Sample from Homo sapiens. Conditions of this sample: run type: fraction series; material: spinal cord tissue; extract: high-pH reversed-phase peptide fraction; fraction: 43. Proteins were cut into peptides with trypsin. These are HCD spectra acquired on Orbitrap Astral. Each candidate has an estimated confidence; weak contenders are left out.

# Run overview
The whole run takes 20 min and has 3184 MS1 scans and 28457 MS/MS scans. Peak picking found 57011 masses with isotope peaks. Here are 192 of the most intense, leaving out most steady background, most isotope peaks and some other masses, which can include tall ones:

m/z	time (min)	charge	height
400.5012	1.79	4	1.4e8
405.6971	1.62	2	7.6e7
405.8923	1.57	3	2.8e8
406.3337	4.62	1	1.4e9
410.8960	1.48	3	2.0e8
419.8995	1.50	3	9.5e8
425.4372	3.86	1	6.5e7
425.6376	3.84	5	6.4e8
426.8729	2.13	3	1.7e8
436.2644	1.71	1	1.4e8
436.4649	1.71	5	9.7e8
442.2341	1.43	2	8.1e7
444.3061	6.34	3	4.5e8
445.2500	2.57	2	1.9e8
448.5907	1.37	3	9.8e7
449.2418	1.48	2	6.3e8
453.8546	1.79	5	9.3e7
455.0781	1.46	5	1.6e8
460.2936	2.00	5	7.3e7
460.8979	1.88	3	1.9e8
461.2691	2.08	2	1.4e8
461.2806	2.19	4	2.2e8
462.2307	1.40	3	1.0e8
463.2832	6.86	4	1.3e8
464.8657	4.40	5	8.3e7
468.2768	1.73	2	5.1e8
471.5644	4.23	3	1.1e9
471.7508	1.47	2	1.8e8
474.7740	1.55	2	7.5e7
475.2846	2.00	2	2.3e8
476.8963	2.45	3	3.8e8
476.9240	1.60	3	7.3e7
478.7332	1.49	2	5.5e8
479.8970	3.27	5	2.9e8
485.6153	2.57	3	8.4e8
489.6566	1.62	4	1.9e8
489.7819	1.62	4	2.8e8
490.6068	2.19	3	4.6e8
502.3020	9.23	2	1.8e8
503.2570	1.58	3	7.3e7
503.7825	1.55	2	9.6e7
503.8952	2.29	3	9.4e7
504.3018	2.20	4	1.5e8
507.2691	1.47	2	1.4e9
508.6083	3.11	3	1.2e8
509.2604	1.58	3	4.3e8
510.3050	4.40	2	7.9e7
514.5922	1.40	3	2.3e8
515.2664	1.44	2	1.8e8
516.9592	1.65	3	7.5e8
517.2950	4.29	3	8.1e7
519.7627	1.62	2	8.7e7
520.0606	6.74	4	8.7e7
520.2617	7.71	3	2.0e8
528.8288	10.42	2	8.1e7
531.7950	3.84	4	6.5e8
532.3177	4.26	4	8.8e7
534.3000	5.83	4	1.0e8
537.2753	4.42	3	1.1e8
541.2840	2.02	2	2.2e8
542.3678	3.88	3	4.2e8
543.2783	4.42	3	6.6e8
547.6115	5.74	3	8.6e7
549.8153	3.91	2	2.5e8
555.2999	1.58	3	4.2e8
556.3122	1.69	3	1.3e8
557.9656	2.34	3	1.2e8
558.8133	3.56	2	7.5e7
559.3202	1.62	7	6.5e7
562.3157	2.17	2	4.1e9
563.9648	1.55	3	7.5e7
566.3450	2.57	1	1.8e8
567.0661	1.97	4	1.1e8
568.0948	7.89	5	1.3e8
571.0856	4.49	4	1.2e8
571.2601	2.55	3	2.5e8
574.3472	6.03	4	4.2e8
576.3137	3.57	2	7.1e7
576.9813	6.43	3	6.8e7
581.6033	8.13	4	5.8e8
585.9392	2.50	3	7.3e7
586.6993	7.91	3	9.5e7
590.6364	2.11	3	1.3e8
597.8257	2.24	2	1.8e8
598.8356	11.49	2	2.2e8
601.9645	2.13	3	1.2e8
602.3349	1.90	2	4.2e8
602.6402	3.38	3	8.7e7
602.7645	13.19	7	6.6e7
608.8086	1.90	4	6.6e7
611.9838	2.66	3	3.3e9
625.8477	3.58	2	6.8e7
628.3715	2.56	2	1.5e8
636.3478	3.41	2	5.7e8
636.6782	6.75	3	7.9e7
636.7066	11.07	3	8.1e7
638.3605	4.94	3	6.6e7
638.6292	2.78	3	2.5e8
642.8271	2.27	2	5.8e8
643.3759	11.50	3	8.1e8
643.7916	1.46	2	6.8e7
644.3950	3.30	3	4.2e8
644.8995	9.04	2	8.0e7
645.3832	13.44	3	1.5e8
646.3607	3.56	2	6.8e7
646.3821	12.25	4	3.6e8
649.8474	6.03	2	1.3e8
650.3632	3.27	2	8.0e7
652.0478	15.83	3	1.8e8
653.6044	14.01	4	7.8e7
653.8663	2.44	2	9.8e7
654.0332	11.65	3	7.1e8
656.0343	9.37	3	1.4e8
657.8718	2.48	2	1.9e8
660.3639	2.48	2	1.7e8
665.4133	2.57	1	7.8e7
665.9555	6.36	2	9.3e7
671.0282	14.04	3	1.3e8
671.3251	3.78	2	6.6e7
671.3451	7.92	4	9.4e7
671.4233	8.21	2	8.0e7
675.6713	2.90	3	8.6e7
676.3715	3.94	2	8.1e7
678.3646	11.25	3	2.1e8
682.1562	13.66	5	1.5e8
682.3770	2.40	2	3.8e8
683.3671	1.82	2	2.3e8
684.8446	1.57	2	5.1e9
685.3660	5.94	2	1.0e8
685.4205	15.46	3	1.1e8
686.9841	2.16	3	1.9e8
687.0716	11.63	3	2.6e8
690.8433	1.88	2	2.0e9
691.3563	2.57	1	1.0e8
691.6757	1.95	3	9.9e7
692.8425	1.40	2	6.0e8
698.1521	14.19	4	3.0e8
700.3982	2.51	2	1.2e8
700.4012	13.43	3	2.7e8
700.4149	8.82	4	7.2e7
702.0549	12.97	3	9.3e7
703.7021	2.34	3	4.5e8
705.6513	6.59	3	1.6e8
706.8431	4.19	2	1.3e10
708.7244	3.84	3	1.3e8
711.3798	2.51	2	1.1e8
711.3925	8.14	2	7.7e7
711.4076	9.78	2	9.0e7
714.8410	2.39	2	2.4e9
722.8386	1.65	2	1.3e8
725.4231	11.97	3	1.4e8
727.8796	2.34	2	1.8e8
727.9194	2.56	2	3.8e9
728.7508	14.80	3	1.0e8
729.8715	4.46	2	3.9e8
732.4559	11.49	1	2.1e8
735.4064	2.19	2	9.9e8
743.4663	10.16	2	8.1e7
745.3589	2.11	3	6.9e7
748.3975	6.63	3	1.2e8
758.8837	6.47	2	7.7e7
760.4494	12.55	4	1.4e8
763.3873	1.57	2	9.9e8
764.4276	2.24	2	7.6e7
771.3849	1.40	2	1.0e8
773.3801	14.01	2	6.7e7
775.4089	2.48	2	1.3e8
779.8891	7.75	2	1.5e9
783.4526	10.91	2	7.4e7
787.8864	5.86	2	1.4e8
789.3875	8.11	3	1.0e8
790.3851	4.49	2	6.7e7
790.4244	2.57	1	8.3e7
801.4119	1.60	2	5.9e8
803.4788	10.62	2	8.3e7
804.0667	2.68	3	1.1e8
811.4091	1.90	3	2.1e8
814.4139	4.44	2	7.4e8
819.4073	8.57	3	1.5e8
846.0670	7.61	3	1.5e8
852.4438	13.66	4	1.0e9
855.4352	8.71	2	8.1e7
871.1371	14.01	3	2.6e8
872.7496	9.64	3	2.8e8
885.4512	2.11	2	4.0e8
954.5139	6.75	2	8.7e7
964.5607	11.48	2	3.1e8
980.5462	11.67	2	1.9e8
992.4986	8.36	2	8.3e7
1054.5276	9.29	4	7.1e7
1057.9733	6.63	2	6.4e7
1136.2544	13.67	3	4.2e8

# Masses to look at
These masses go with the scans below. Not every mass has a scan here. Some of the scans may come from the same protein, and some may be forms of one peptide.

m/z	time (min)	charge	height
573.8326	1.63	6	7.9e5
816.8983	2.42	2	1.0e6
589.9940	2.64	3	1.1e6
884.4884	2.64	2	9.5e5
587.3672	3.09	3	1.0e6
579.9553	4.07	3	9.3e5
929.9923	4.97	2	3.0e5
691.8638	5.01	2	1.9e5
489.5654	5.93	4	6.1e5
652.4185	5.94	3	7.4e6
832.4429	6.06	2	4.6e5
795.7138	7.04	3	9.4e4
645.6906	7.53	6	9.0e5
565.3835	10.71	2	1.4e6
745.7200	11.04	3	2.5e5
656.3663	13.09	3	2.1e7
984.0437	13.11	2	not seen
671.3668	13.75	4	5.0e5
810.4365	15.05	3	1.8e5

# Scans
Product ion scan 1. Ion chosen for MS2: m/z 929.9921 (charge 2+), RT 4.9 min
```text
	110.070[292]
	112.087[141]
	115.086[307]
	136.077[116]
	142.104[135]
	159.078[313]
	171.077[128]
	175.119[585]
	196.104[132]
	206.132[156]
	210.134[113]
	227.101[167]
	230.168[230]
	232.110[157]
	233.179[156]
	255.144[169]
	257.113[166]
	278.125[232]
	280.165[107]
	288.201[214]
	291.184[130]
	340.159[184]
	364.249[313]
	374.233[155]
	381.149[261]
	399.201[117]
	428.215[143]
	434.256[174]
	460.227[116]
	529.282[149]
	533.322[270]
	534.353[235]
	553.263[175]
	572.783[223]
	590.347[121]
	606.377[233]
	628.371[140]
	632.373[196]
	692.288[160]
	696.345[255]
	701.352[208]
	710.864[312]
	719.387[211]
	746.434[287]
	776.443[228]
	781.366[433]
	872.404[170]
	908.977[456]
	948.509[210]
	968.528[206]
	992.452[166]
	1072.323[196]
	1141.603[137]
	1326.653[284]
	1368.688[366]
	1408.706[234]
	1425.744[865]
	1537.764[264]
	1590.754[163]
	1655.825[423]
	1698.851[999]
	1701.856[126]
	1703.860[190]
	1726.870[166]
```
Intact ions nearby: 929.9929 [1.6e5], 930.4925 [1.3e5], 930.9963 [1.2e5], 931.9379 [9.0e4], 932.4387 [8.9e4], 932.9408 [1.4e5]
Peak identities: y1 = 175.119, y6 = 628.371, y10 = 968.528, y14 = 1326.653, y15 = 1425.744, b1 = 434.256, b2 = 533.322, b3 = 590.347, b4 = 719.387, b7 = 948.509, y2-NH3 = 255.144, y15-NH3 = 1408.706, imm R-NH3 = 112.087
What it could be:
* (tmtpro)-EVGEATGGPELSGVPR (confidence 99%)
Protein: Brevican core protein (BCAN, Q96GW7)

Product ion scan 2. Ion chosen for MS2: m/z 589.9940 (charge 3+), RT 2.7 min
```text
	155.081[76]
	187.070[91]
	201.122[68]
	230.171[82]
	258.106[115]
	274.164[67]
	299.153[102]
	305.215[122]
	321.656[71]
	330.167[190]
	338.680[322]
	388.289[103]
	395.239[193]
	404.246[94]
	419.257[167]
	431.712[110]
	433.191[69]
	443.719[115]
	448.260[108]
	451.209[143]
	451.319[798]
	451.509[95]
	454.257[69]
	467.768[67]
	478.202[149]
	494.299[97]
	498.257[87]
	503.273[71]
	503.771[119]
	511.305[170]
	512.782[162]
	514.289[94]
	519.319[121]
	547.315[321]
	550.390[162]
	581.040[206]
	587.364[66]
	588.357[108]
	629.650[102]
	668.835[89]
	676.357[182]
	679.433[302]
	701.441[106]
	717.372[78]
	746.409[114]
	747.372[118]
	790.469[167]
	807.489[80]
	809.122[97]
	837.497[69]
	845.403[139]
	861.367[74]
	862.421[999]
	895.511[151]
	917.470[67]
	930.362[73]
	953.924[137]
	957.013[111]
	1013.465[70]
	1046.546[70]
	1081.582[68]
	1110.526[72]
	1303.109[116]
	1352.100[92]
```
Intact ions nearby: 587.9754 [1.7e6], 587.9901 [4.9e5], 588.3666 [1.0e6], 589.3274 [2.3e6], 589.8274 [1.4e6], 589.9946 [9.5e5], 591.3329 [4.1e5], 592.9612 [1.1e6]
Peak identities: y1 = 451.319, y2 = 550.390, y3 = 679.433, y4 = 807.489, y4²⁺ = 404.246, b1 = 419.257, b2 = 547.315, b3 = 676.357, b5 = 862.421, y4-NH3 = 790.469, y4-H2O²⁺ = 395.239, b5-NH3 = 845.403, a2 = 519.319, int. AD = 187.070, int. QE = 258.106, cleaved tag = 305.215
What it could be:
* (tmtpro)-NQEADVQEVK(tmtpro) (confidence 99%)
Protein: E3 ubiquitin-protein ligase RNF213 (RNF213, Q63HN8)

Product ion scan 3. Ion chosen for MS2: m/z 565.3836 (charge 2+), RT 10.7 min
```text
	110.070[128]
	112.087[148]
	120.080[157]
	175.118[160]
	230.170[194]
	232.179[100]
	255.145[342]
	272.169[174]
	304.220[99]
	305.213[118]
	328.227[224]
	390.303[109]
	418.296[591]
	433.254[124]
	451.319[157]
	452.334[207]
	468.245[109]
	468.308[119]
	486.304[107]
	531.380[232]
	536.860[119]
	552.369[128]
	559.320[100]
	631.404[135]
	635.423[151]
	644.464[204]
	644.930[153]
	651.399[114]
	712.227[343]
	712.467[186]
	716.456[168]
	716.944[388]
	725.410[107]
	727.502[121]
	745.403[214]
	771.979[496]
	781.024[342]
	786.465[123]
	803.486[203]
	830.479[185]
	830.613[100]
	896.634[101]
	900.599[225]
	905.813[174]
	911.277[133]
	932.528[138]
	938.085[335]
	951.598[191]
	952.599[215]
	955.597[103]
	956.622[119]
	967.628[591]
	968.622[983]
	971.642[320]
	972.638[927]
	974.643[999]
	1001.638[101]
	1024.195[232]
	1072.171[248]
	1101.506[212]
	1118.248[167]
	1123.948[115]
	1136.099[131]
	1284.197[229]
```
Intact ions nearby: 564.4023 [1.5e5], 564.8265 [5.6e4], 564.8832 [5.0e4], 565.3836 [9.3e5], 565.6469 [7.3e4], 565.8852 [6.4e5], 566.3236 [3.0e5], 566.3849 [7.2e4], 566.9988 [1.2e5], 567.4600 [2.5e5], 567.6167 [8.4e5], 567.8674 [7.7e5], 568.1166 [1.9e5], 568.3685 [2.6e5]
Peak identities: y1 = 175.118, y2 = 272.169, y4 = 486.304, y6 = 712.467, b1 = 418.296, b2 = 531.380, b3 = 644.464, y2-NH3 = 255.145, b4-H2O = 727.502, a1 = 390.303, imm R-NH3 = 112.087, cleaved tag = 305.213
What it could be:
* (tmtpro)-LLLTLPR (confidence 90%)
Protein: WD repeat-containing protein 47 (WDR47, O94967) (or a close relative)

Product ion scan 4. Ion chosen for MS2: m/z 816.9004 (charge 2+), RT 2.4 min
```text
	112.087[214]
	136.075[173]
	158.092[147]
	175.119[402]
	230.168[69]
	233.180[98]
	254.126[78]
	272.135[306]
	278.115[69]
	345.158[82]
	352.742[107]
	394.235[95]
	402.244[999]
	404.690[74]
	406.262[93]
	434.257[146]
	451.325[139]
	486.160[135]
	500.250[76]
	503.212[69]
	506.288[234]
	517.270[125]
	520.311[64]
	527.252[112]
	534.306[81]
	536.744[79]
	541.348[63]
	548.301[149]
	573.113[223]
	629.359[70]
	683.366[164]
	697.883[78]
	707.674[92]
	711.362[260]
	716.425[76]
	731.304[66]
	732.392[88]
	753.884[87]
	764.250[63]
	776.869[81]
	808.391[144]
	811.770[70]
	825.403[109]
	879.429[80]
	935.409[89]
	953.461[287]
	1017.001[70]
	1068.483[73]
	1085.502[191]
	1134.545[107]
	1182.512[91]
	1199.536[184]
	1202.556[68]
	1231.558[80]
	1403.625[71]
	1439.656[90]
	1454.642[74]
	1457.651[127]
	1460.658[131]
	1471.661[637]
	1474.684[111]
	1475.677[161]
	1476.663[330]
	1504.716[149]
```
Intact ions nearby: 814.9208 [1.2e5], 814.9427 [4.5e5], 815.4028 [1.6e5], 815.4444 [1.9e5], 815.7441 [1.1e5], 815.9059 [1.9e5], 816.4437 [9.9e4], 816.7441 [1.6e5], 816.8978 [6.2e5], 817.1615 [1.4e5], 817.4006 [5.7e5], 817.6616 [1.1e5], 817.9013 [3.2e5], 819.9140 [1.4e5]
Peak identities: y1 = 175.119, y3 = 402.244, y4 = 517.270, y6 = 808.391, y8 = 1085.502, y9 = 1199.536, b1 = 434.257, b2 = 548.301, b3 = 711.362, b4 = 825.403, b5 = 953.461, b7 = 1231.558, y1-NH3 = 158.092, y2-NH3 = 272.135, y4-NH3 = 500.250, y8-NH3 = 1068.483, y9-NH3 = 1182.512, a1 = 406.262, a2 = 520.311, a3 = 683.366, int. NY = 278.115, imm R-NH3 = 112.087, imm Y = 136.075
What it could be:
* (tmtpro)-ENYNQYDLNR (confidence 99%)
Protein: Carboxypeptidase M (CPM, P14384)

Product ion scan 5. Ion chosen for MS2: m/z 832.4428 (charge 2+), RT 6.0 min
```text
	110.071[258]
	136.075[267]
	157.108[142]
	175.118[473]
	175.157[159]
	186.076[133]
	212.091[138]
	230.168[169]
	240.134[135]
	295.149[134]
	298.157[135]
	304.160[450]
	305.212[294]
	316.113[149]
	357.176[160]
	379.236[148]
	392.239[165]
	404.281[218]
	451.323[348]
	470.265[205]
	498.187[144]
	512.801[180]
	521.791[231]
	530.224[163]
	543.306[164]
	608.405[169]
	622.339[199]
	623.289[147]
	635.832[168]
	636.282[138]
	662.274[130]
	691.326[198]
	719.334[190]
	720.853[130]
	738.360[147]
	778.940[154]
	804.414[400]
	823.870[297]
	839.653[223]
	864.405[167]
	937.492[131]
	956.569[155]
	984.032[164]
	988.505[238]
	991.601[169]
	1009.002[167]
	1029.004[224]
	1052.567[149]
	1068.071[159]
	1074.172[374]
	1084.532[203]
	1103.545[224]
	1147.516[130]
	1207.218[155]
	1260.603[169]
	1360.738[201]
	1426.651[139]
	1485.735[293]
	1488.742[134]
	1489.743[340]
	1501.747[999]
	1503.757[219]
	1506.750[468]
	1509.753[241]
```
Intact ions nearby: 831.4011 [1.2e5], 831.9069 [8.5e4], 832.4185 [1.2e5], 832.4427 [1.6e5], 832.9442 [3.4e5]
Peak identities: y1 = 175.118, y2 = 304.160, y9 = 1147.516, y10 = 1260.603, b1 = 404.281, y1-H2O = 157.108, b6-H2O = 956.569, cleaved tag = 305.212
What it could be:
* (tmtpro)-VINEITQEEER (confidence 60%)
Protein: Anoctamin-6 (ANO6, Q4KMQ2), if the peptide is right

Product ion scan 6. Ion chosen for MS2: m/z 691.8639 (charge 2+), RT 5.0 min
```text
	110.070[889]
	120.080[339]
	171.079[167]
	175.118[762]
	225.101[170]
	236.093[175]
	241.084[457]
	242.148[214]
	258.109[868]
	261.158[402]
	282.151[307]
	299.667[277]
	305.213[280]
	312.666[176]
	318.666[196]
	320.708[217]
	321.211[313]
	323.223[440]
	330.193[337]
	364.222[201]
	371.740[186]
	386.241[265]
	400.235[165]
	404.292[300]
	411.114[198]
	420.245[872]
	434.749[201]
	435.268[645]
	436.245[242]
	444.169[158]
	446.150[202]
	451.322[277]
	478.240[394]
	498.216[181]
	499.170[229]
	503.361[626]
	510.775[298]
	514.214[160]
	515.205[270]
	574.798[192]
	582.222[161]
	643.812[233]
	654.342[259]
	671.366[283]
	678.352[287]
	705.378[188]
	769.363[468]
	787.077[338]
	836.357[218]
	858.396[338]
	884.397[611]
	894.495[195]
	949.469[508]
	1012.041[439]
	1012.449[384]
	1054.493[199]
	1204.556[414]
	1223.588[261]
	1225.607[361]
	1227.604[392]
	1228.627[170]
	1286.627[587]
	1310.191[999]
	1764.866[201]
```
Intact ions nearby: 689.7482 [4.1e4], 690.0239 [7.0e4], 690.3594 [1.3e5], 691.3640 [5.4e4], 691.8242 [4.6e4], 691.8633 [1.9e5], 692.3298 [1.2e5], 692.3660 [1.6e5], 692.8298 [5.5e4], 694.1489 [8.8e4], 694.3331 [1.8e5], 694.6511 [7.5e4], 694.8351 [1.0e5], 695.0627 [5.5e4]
Peak identities: y1 = 175.118, y3 = 435.268, y5 = 678.352, y8 = 949.469, b4 = 705.378, imm F = 120.080, cleaved tag = 305.213
What it could be:
* (tmtpro)-EAEAQDLFR (confidence 45%)
Protein: EH domain-containing protein 4 (EHD4, Q9H223), if the peptide is right

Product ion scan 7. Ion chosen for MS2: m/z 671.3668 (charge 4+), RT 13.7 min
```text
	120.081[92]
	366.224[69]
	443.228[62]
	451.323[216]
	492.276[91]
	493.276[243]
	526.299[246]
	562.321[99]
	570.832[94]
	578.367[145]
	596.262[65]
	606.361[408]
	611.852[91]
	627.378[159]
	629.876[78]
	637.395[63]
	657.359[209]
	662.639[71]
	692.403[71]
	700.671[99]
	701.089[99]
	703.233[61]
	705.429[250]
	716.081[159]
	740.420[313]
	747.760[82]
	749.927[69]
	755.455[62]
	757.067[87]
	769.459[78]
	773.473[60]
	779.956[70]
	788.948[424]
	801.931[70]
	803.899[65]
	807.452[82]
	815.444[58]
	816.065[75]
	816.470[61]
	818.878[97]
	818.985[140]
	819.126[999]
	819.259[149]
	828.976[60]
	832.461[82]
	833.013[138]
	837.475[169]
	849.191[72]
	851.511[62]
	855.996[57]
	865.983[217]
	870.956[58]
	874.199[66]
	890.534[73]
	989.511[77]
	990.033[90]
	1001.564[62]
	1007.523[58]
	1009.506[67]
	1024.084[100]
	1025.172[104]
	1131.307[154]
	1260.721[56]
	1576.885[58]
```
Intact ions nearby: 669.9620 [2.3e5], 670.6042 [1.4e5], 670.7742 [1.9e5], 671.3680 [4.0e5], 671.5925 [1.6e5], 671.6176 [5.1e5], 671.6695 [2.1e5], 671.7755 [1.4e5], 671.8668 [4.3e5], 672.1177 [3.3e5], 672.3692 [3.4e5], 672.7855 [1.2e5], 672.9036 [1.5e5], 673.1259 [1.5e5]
Peak identities: y6²⁺ = 366.224, y10²⁺ = 570.832, y11²⁺ = 627.378, y13²⁺ = 740.420, y14 = 1576.885, y14²⁺ = 788.948, y14³⁺ = 526.299, y15²⁺ = 837.475, y16²⁺ = 865.983, y18²⁺ = 989.511, b2 = 493.276, b3 = 606.361, b4 = 705.429, b7 = 1009.506, y10-NH3²⁺ = 562.321, y14-H2O²⁺ = 779.956, y15-NH3²⁺ = 828.976, a3 = 578.367, imm F = 120.081
What it could be:
* (tmtpro)-MGLVSC(cam)GPPPELPLAQVFGRPR (confidence 90%)
Protein: Brevican core protein (BCAN, Q96GW7)

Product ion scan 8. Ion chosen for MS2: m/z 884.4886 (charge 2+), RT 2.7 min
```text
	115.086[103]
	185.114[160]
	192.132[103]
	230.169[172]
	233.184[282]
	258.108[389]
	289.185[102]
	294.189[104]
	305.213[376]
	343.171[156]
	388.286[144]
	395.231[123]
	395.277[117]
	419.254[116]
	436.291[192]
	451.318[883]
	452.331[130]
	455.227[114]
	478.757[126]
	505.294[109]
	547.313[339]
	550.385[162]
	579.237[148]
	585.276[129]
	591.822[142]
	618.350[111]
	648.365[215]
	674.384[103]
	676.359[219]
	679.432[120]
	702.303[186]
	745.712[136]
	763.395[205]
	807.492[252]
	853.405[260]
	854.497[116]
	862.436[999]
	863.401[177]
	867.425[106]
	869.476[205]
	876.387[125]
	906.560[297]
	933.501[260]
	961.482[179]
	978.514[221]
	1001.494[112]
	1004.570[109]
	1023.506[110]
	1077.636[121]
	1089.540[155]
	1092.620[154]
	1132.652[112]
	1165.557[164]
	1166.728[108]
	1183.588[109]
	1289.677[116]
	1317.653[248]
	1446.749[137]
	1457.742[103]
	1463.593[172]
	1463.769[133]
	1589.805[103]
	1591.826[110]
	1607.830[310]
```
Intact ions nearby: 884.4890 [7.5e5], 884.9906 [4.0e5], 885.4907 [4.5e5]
Same neutral mass as scan 2, at another charge and at about the same time. The peaks in common include scan 2's b1, b2, b3, b5, y1, y2, y3 and y4.
Peak identities: y1 = 451.318, y2 = 550.385, y3 = 679.432, y4 = 807.492, y5 = 906.560, y7 = 1092.620, b1 = 419.254, b2 = 547.313, b3 = 676.359, b5 = 862.436, b6 = 961.482, b7 = 1089.540, b9 = 1317.653, y6-NH3 = 1004.570, a3 = 648.365, cleaved tag = 305.213
What it could be:
* (tmtpro)-NQEADVQEVK(tmtpro) (confidence 99%)
Protein: E3 ubiquitin-protein ligase RNF213 (RNF213, Q63HN8)

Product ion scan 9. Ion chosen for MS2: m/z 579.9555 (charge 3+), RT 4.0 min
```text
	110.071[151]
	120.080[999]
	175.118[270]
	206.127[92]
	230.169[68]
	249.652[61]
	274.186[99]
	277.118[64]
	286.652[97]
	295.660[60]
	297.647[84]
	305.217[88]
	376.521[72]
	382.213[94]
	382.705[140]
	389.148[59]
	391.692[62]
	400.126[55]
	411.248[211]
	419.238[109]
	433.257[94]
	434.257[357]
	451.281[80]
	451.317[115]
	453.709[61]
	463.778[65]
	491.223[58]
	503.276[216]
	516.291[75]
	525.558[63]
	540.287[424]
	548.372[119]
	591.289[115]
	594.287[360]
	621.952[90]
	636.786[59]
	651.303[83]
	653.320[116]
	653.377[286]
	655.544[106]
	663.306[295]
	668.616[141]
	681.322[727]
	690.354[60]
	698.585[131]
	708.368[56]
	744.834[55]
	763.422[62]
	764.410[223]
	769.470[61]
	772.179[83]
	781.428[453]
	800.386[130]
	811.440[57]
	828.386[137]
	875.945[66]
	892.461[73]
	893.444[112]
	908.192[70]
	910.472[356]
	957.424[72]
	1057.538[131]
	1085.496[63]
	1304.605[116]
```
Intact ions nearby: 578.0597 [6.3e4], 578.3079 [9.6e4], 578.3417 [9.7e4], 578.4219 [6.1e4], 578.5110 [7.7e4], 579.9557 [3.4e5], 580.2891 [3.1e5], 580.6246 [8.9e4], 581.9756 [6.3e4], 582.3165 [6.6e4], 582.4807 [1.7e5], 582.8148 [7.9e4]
Peak identities: y1 = 175.118, y2 = 274.186, y3 = 411.248, y3²⁺ = 206.127, y4 = 540.287, y5 = 653.377, y6 = 781.428, y7 = 910.472, y8 = 1057.538, y10 = 1304.605, b1 = 434.257, b2 = 594.287, b3 = 681.322, b4 = 828.386, b5 = 957.424, b6 = 1085.496, y6-H2O = 763.422, y6-NH3 = 764.410, y6-H2O²⁺ = 382.213, y6-NH3²⁺ = 382.705, y7-H2O = 892.461, y7-NH3 = 893.444, b3-H2O = 663.306, a3 = 653.320, a4 = 800.386, int. FE = 277.118, imm H = 110.071, imm F = 120.080
What it could be:
* (tmtpro)-EC(cam)SFEQLEHVR (confidence 99%)
Protein: Coiled-coil domain-containing protein 28B (CCDC28B, Q9BUN5)

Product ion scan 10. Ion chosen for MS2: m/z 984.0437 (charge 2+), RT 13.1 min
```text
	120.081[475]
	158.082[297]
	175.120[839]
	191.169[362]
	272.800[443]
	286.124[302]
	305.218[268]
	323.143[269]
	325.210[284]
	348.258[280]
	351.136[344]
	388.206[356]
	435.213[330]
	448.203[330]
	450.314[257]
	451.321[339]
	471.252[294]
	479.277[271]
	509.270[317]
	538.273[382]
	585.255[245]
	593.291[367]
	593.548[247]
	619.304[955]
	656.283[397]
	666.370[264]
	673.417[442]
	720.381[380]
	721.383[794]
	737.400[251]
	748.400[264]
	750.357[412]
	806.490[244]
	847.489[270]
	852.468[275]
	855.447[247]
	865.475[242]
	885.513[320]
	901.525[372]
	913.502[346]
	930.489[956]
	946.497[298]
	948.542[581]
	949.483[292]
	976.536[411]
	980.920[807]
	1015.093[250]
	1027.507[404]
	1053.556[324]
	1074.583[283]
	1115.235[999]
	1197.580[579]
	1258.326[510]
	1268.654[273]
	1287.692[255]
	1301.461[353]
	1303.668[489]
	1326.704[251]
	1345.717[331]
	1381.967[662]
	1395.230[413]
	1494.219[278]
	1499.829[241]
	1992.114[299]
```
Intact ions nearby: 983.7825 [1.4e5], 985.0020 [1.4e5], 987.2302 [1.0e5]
Peak identities: y1 = 451.321, y4 = 885.513, b2 = 479.277, b6 = 855.447, b9 = 1268.654, imm F = 120.081
What it could be:
* (tmtpro)-SSAFGTLNWFTK(tmtpro) (confidence 90%)
Protein: Anoctamin-6 (ANO6, Q4KMQ2)

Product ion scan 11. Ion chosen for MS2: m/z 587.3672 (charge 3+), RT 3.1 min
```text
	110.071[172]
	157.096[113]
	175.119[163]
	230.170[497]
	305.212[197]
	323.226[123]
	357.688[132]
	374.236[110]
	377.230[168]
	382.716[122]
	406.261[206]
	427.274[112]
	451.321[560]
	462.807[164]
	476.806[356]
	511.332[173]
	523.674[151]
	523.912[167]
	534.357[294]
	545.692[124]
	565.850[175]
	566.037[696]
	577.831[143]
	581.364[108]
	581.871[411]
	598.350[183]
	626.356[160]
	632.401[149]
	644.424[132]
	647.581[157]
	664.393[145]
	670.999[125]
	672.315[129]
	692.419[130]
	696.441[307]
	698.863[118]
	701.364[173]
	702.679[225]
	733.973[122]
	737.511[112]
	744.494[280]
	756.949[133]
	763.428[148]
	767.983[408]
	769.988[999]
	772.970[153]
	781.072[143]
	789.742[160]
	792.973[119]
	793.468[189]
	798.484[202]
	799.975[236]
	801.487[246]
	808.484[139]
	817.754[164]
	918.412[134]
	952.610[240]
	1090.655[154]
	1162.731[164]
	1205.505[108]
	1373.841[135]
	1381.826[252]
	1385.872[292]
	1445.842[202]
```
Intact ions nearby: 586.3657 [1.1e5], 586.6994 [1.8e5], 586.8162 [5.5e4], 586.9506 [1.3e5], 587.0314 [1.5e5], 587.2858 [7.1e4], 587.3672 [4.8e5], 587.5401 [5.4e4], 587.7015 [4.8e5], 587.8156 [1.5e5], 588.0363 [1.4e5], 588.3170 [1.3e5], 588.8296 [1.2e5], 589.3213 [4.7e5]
Peak identities: y1 = 451.321, y2 = 598.350, y4 = 808.484, b1 = 737.511, b3 = 952.610, b3²⁺ = 476.806, b5 = 1162.731, b5²⁺ = 581.871, y2-CH4SO = 534.357, y4-CH4SO = 744.494, prec-H2O³⁺ = 581.364, cleaved tag = 305.212
What it could be:
* (tmtpro)-K(tmtpro)TNPLM(ox)K(tmtpro) (confidence 85%)
Protein: Cytochrome b (MT-CYB, P00156)

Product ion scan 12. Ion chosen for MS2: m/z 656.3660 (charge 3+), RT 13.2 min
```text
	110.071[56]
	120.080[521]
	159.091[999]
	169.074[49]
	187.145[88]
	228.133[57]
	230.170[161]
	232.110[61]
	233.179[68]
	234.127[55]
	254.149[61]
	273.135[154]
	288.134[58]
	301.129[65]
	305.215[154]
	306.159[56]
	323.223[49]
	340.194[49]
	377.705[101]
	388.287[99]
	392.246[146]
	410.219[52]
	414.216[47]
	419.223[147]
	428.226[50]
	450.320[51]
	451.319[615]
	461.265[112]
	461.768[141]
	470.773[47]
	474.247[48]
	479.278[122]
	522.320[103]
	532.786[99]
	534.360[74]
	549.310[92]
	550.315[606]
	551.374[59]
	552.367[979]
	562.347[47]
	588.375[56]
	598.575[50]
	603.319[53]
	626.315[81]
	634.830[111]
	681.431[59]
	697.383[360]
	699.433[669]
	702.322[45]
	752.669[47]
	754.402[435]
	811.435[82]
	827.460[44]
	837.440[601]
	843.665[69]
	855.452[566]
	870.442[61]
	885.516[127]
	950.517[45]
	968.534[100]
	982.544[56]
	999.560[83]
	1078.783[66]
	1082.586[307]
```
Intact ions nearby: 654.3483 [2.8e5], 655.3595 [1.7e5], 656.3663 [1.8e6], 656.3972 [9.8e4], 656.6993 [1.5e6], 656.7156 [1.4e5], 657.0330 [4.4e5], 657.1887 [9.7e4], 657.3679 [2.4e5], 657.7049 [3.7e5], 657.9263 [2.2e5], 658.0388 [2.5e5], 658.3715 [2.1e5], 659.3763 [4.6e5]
Same neutral mass as scan 10, in a different charge state and at about the same time. Shared peaks include scan 10's b2, b6, y1 and y4.
Peak identities: y1 = 451.319, y2 = 552.367, y3 = 699.433, y4 = 885.516, y5 = 999.560, b1 = 392.246, b2 = 479.278, b3 = 550.315, b4 = 697.383, b5 = 754.402, b6 = 855.452, b7 = 968.534, b8 = 1082.586, y2-H2O = 534.360, y3-H2O = 681.431, b2-H2O = 461.265, b6-H2O = 837.440, b7-H2O = 950.517, a3 = 522.320, a6 = 827.460, int. LN = 228.133, int. NW-CO = 273.135, int. NW = 301.129, int. LNW = 414.216, imm F = 120.080, imm W = 159.091, cleaved tag = 305.215
What it could be:
* (tmtpro)-SSAFGTLNWFTK(tmtpro) (confidence 99%)
Protein: Anoctamin-6 (ANO6, Q4KMQ2)

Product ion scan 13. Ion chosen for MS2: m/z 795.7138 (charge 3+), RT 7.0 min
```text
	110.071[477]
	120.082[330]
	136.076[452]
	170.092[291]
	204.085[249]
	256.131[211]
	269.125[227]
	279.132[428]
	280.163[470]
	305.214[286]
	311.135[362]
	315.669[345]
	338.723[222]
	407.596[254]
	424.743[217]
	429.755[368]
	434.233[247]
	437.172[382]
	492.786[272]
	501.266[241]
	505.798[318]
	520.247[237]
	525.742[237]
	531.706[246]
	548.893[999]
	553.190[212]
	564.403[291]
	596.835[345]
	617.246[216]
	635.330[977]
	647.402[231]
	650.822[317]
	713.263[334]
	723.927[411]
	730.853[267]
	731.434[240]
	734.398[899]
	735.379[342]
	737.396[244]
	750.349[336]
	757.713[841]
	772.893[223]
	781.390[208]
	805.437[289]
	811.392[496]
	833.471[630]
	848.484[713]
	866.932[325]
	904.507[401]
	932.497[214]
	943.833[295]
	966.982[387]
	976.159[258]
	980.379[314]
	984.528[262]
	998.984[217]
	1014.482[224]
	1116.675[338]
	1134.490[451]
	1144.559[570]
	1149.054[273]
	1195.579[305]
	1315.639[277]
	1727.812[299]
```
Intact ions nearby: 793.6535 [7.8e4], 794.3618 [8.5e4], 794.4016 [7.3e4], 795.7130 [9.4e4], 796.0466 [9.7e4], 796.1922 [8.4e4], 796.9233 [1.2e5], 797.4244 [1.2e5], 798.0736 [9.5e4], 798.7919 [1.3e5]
Peak identities: y6 = 750.349, b3 = 635.330, b4 = 734.398, b5 = 833.471, b6 = 904.507, y9-NH3 = 1134.490, imm F = 120.082, cleaved tag = 305.214
What it could be:
* (tmtpro)-NSEVVAGTGDQC(cam)LPFDDTR (confidence 90%)
Protein: Teneurin-4 (TENM4, Q6N022)

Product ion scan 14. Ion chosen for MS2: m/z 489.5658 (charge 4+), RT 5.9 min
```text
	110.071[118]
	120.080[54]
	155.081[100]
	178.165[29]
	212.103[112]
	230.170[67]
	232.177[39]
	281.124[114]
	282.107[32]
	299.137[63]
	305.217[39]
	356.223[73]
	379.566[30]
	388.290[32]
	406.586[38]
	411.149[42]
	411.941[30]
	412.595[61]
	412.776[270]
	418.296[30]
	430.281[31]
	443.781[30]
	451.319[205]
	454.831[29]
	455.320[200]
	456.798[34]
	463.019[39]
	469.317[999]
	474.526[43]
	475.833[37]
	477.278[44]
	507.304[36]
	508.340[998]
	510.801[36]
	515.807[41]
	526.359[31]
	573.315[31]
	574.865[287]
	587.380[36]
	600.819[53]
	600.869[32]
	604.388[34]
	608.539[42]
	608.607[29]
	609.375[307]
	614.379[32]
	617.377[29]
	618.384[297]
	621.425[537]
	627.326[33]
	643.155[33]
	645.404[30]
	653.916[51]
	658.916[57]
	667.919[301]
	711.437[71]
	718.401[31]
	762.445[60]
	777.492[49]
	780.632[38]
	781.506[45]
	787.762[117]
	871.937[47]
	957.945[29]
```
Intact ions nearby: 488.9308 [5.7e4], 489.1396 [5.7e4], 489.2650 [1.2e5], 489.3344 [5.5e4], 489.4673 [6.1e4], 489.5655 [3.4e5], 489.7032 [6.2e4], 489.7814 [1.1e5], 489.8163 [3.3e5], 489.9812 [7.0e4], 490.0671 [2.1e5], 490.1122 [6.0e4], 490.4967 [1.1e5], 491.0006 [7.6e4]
Peak identities: y1 = 451.319, y2 = 508.340, y3 = 621.425, b2²⁺ = 412.776, b3²⁺ = 469.317, b5²⁺ = 574.865, b6²⁺ = 618.384, b7²⁺ = 667.919, y3-NH3 = 604.388, b6-H2O²⁺ = 609.375, b7-H2O²⁺ = 658.916, int. PN = 212.103, int. PNS-H2O = 281.124, int. PNS = 299.137
What it could be:
* (tmtpro)-SK(tmtpro)LPNSVLGK(tmtpro) (confidence 99%)
Protein: EH domain-containing protein 4 (EHD4, Q9H223) (or a close relative)

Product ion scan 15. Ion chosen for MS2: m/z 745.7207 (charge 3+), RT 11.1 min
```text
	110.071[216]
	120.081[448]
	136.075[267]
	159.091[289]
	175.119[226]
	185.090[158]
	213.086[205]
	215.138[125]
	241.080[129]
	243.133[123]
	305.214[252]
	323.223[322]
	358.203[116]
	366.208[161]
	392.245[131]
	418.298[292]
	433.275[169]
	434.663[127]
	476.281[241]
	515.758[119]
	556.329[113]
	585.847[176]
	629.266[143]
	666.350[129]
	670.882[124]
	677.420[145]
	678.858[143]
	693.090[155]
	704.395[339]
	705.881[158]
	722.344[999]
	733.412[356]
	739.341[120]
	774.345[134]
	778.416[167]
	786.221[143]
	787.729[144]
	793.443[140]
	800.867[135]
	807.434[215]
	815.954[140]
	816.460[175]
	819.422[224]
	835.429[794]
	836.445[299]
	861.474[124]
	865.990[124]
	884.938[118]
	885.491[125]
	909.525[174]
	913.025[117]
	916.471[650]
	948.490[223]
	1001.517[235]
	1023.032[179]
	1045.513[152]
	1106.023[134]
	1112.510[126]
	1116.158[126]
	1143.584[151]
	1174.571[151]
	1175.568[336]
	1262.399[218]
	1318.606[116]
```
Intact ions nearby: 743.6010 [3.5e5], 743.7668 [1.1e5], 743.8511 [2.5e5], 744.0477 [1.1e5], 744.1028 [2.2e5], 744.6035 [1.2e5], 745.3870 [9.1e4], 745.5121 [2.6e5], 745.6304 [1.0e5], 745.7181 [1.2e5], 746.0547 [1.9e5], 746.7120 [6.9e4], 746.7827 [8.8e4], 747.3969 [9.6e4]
Peak identities: y1 = 175.119, y4 = 476.281, y6 = 704.395, y7 = 819.422, y8 = 916.471, y9 = 1045.513, y10 = 1174.571, b1 = 433.275, b3 = 722.344, b4 = 835.429, a4 = 807.434, cleaved tag = 305.214
What it could be:
* (tmtpro)-QC(cam)ELLLEEPDLDSTIR (confidence 99%)
Protein: Intraflagellar transport protein 140 homolog (IFT140, Q96RY7)

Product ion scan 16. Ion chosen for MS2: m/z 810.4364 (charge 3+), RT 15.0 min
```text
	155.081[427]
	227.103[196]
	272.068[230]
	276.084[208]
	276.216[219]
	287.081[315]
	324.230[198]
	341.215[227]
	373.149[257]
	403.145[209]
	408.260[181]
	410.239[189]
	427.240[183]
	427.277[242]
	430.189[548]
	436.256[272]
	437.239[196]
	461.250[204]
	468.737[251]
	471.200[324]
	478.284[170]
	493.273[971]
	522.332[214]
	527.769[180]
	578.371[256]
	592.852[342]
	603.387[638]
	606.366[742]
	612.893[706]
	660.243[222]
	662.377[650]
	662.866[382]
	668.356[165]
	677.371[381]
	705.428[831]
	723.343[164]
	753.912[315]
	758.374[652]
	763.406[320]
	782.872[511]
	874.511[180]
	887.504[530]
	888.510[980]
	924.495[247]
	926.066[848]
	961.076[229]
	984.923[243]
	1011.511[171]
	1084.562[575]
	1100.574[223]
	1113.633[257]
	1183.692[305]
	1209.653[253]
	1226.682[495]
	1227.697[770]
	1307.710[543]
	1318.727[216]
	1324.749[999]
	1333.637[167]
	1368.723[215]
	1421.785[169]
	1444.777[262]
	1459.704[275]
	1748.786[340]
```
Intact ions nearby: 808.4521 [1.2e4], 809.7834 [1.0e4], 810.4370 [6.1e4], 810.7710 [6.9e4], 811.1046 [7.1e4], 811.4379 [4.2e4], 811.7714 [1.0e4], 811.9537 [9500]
Against scan 7, this peptide measures about 253.15 Da lighter. The peaks in common include that scan's b2, b3 and b4. Shifted by that mass, divided by the ion's charge: scan 7's y14²⁺ to 662.377 (y12²⁺ here).
Peak identities: y4 = 478.284, y6 = 677.371, y8 = 887.504, y11 = 1226.682, y12²⁺ = 662.377, b1 = 436.256, b2 = 493.273, b3 = 606.366, b4 = 705.428, y4-NH3 = 461.250, y11-NH3 = 1209.653, a1 = 408.260, a3 = 578.371, int. LPL = 324.230, int. PLAQ = 410.239, int. PPEL = 437.239
What it could be:
* (tmtpro)-MGLVSC(cam)GPPPELPLAQVFGR (confidence 90%)
Protein: Brevican core protein (BCAN, Q96GW7)

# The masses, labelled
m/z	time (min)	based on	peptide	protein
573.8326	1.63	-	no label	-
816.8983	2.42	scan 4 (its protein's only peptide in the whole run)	(tmtpro)-ENYNQYDLNR	CPM (rests on one peptide)
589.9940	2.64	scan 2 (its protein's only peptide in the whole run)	(tmtpro)-NQEADVQEVK(tmtpro)	RNF213 (rests on one peptide)
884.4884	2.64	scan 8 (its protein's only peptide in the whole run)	(tmtpro)-NQEADVQEVK(tmtpro)	RNF213 (rests on one peptide)
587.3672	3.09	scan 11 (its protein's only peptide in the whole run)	(tmtpro)-K(tmtpro)TNPLM(ox)K(tmtpro)	MT-CYB (rests on one peptide)
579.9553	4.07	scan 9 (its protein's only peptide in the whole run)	(tmtpro)-EC(cam)SFEQLEHVR	CCDC28B (rests on one peptide)
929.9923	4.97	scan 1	(tmtpro)-EVGEATGGPELSGVPR	BCAN
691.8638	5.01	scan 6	(tmtpro)-EAEAQDLFR (only a guess)	EHD4, if the peptide is right
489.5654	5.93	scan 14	(tmtpro)-SK(tmtpro)LPNSVLGK(tmtpro)	EHD4 (or a close relative)
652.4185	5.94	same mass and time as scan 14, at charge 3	(tmtpro)-SK(tmtpro)LPNSVLGK(tmtpro)	EHD4 (or a close relative)
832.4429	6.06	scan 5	(tmtpro)-VINEITQEEER (uncertain)	ANO6, if the peptide is right
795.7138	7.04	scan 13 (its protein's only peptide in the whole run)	(tmtpro)-NSEVVAGTGDQC(cam)LPFDDTR	TENM4 (rests on one peptide)
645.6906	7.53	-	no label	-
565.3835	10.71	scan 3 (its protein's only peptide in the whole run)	(tmtpro)-LLLTLPR	WDR47 (or a close relative) (rests on one peptide)
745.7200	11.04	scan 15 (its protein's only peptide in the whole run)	(tmtpro)-QC(cam)ELLLEEPDLDSTIR	IFT140 (rests on one peptide)
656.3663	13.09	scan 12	(tmtpro)-SSAFGTLNWFTK(tmtpro)	ANO6
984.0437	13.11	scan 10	(tmtpro)-SSAFGTLNWFTK(tmtpro)	ANO6
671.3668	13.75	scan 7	(tmtpro)-MGLVSC(cam)GPPPELPLAQVFGRPR	BCAN
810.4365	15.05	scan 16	(tmtpro)-MGLVSC(cam)GPPPELPLAQVFGR	BCAN

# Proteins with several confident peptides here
- Scans 1, 7 and 16: 3 peptides of Brevican core protein (BCAN, Q96GW7). These scans cover residues 564-579 and 810-831 of its 911 residues.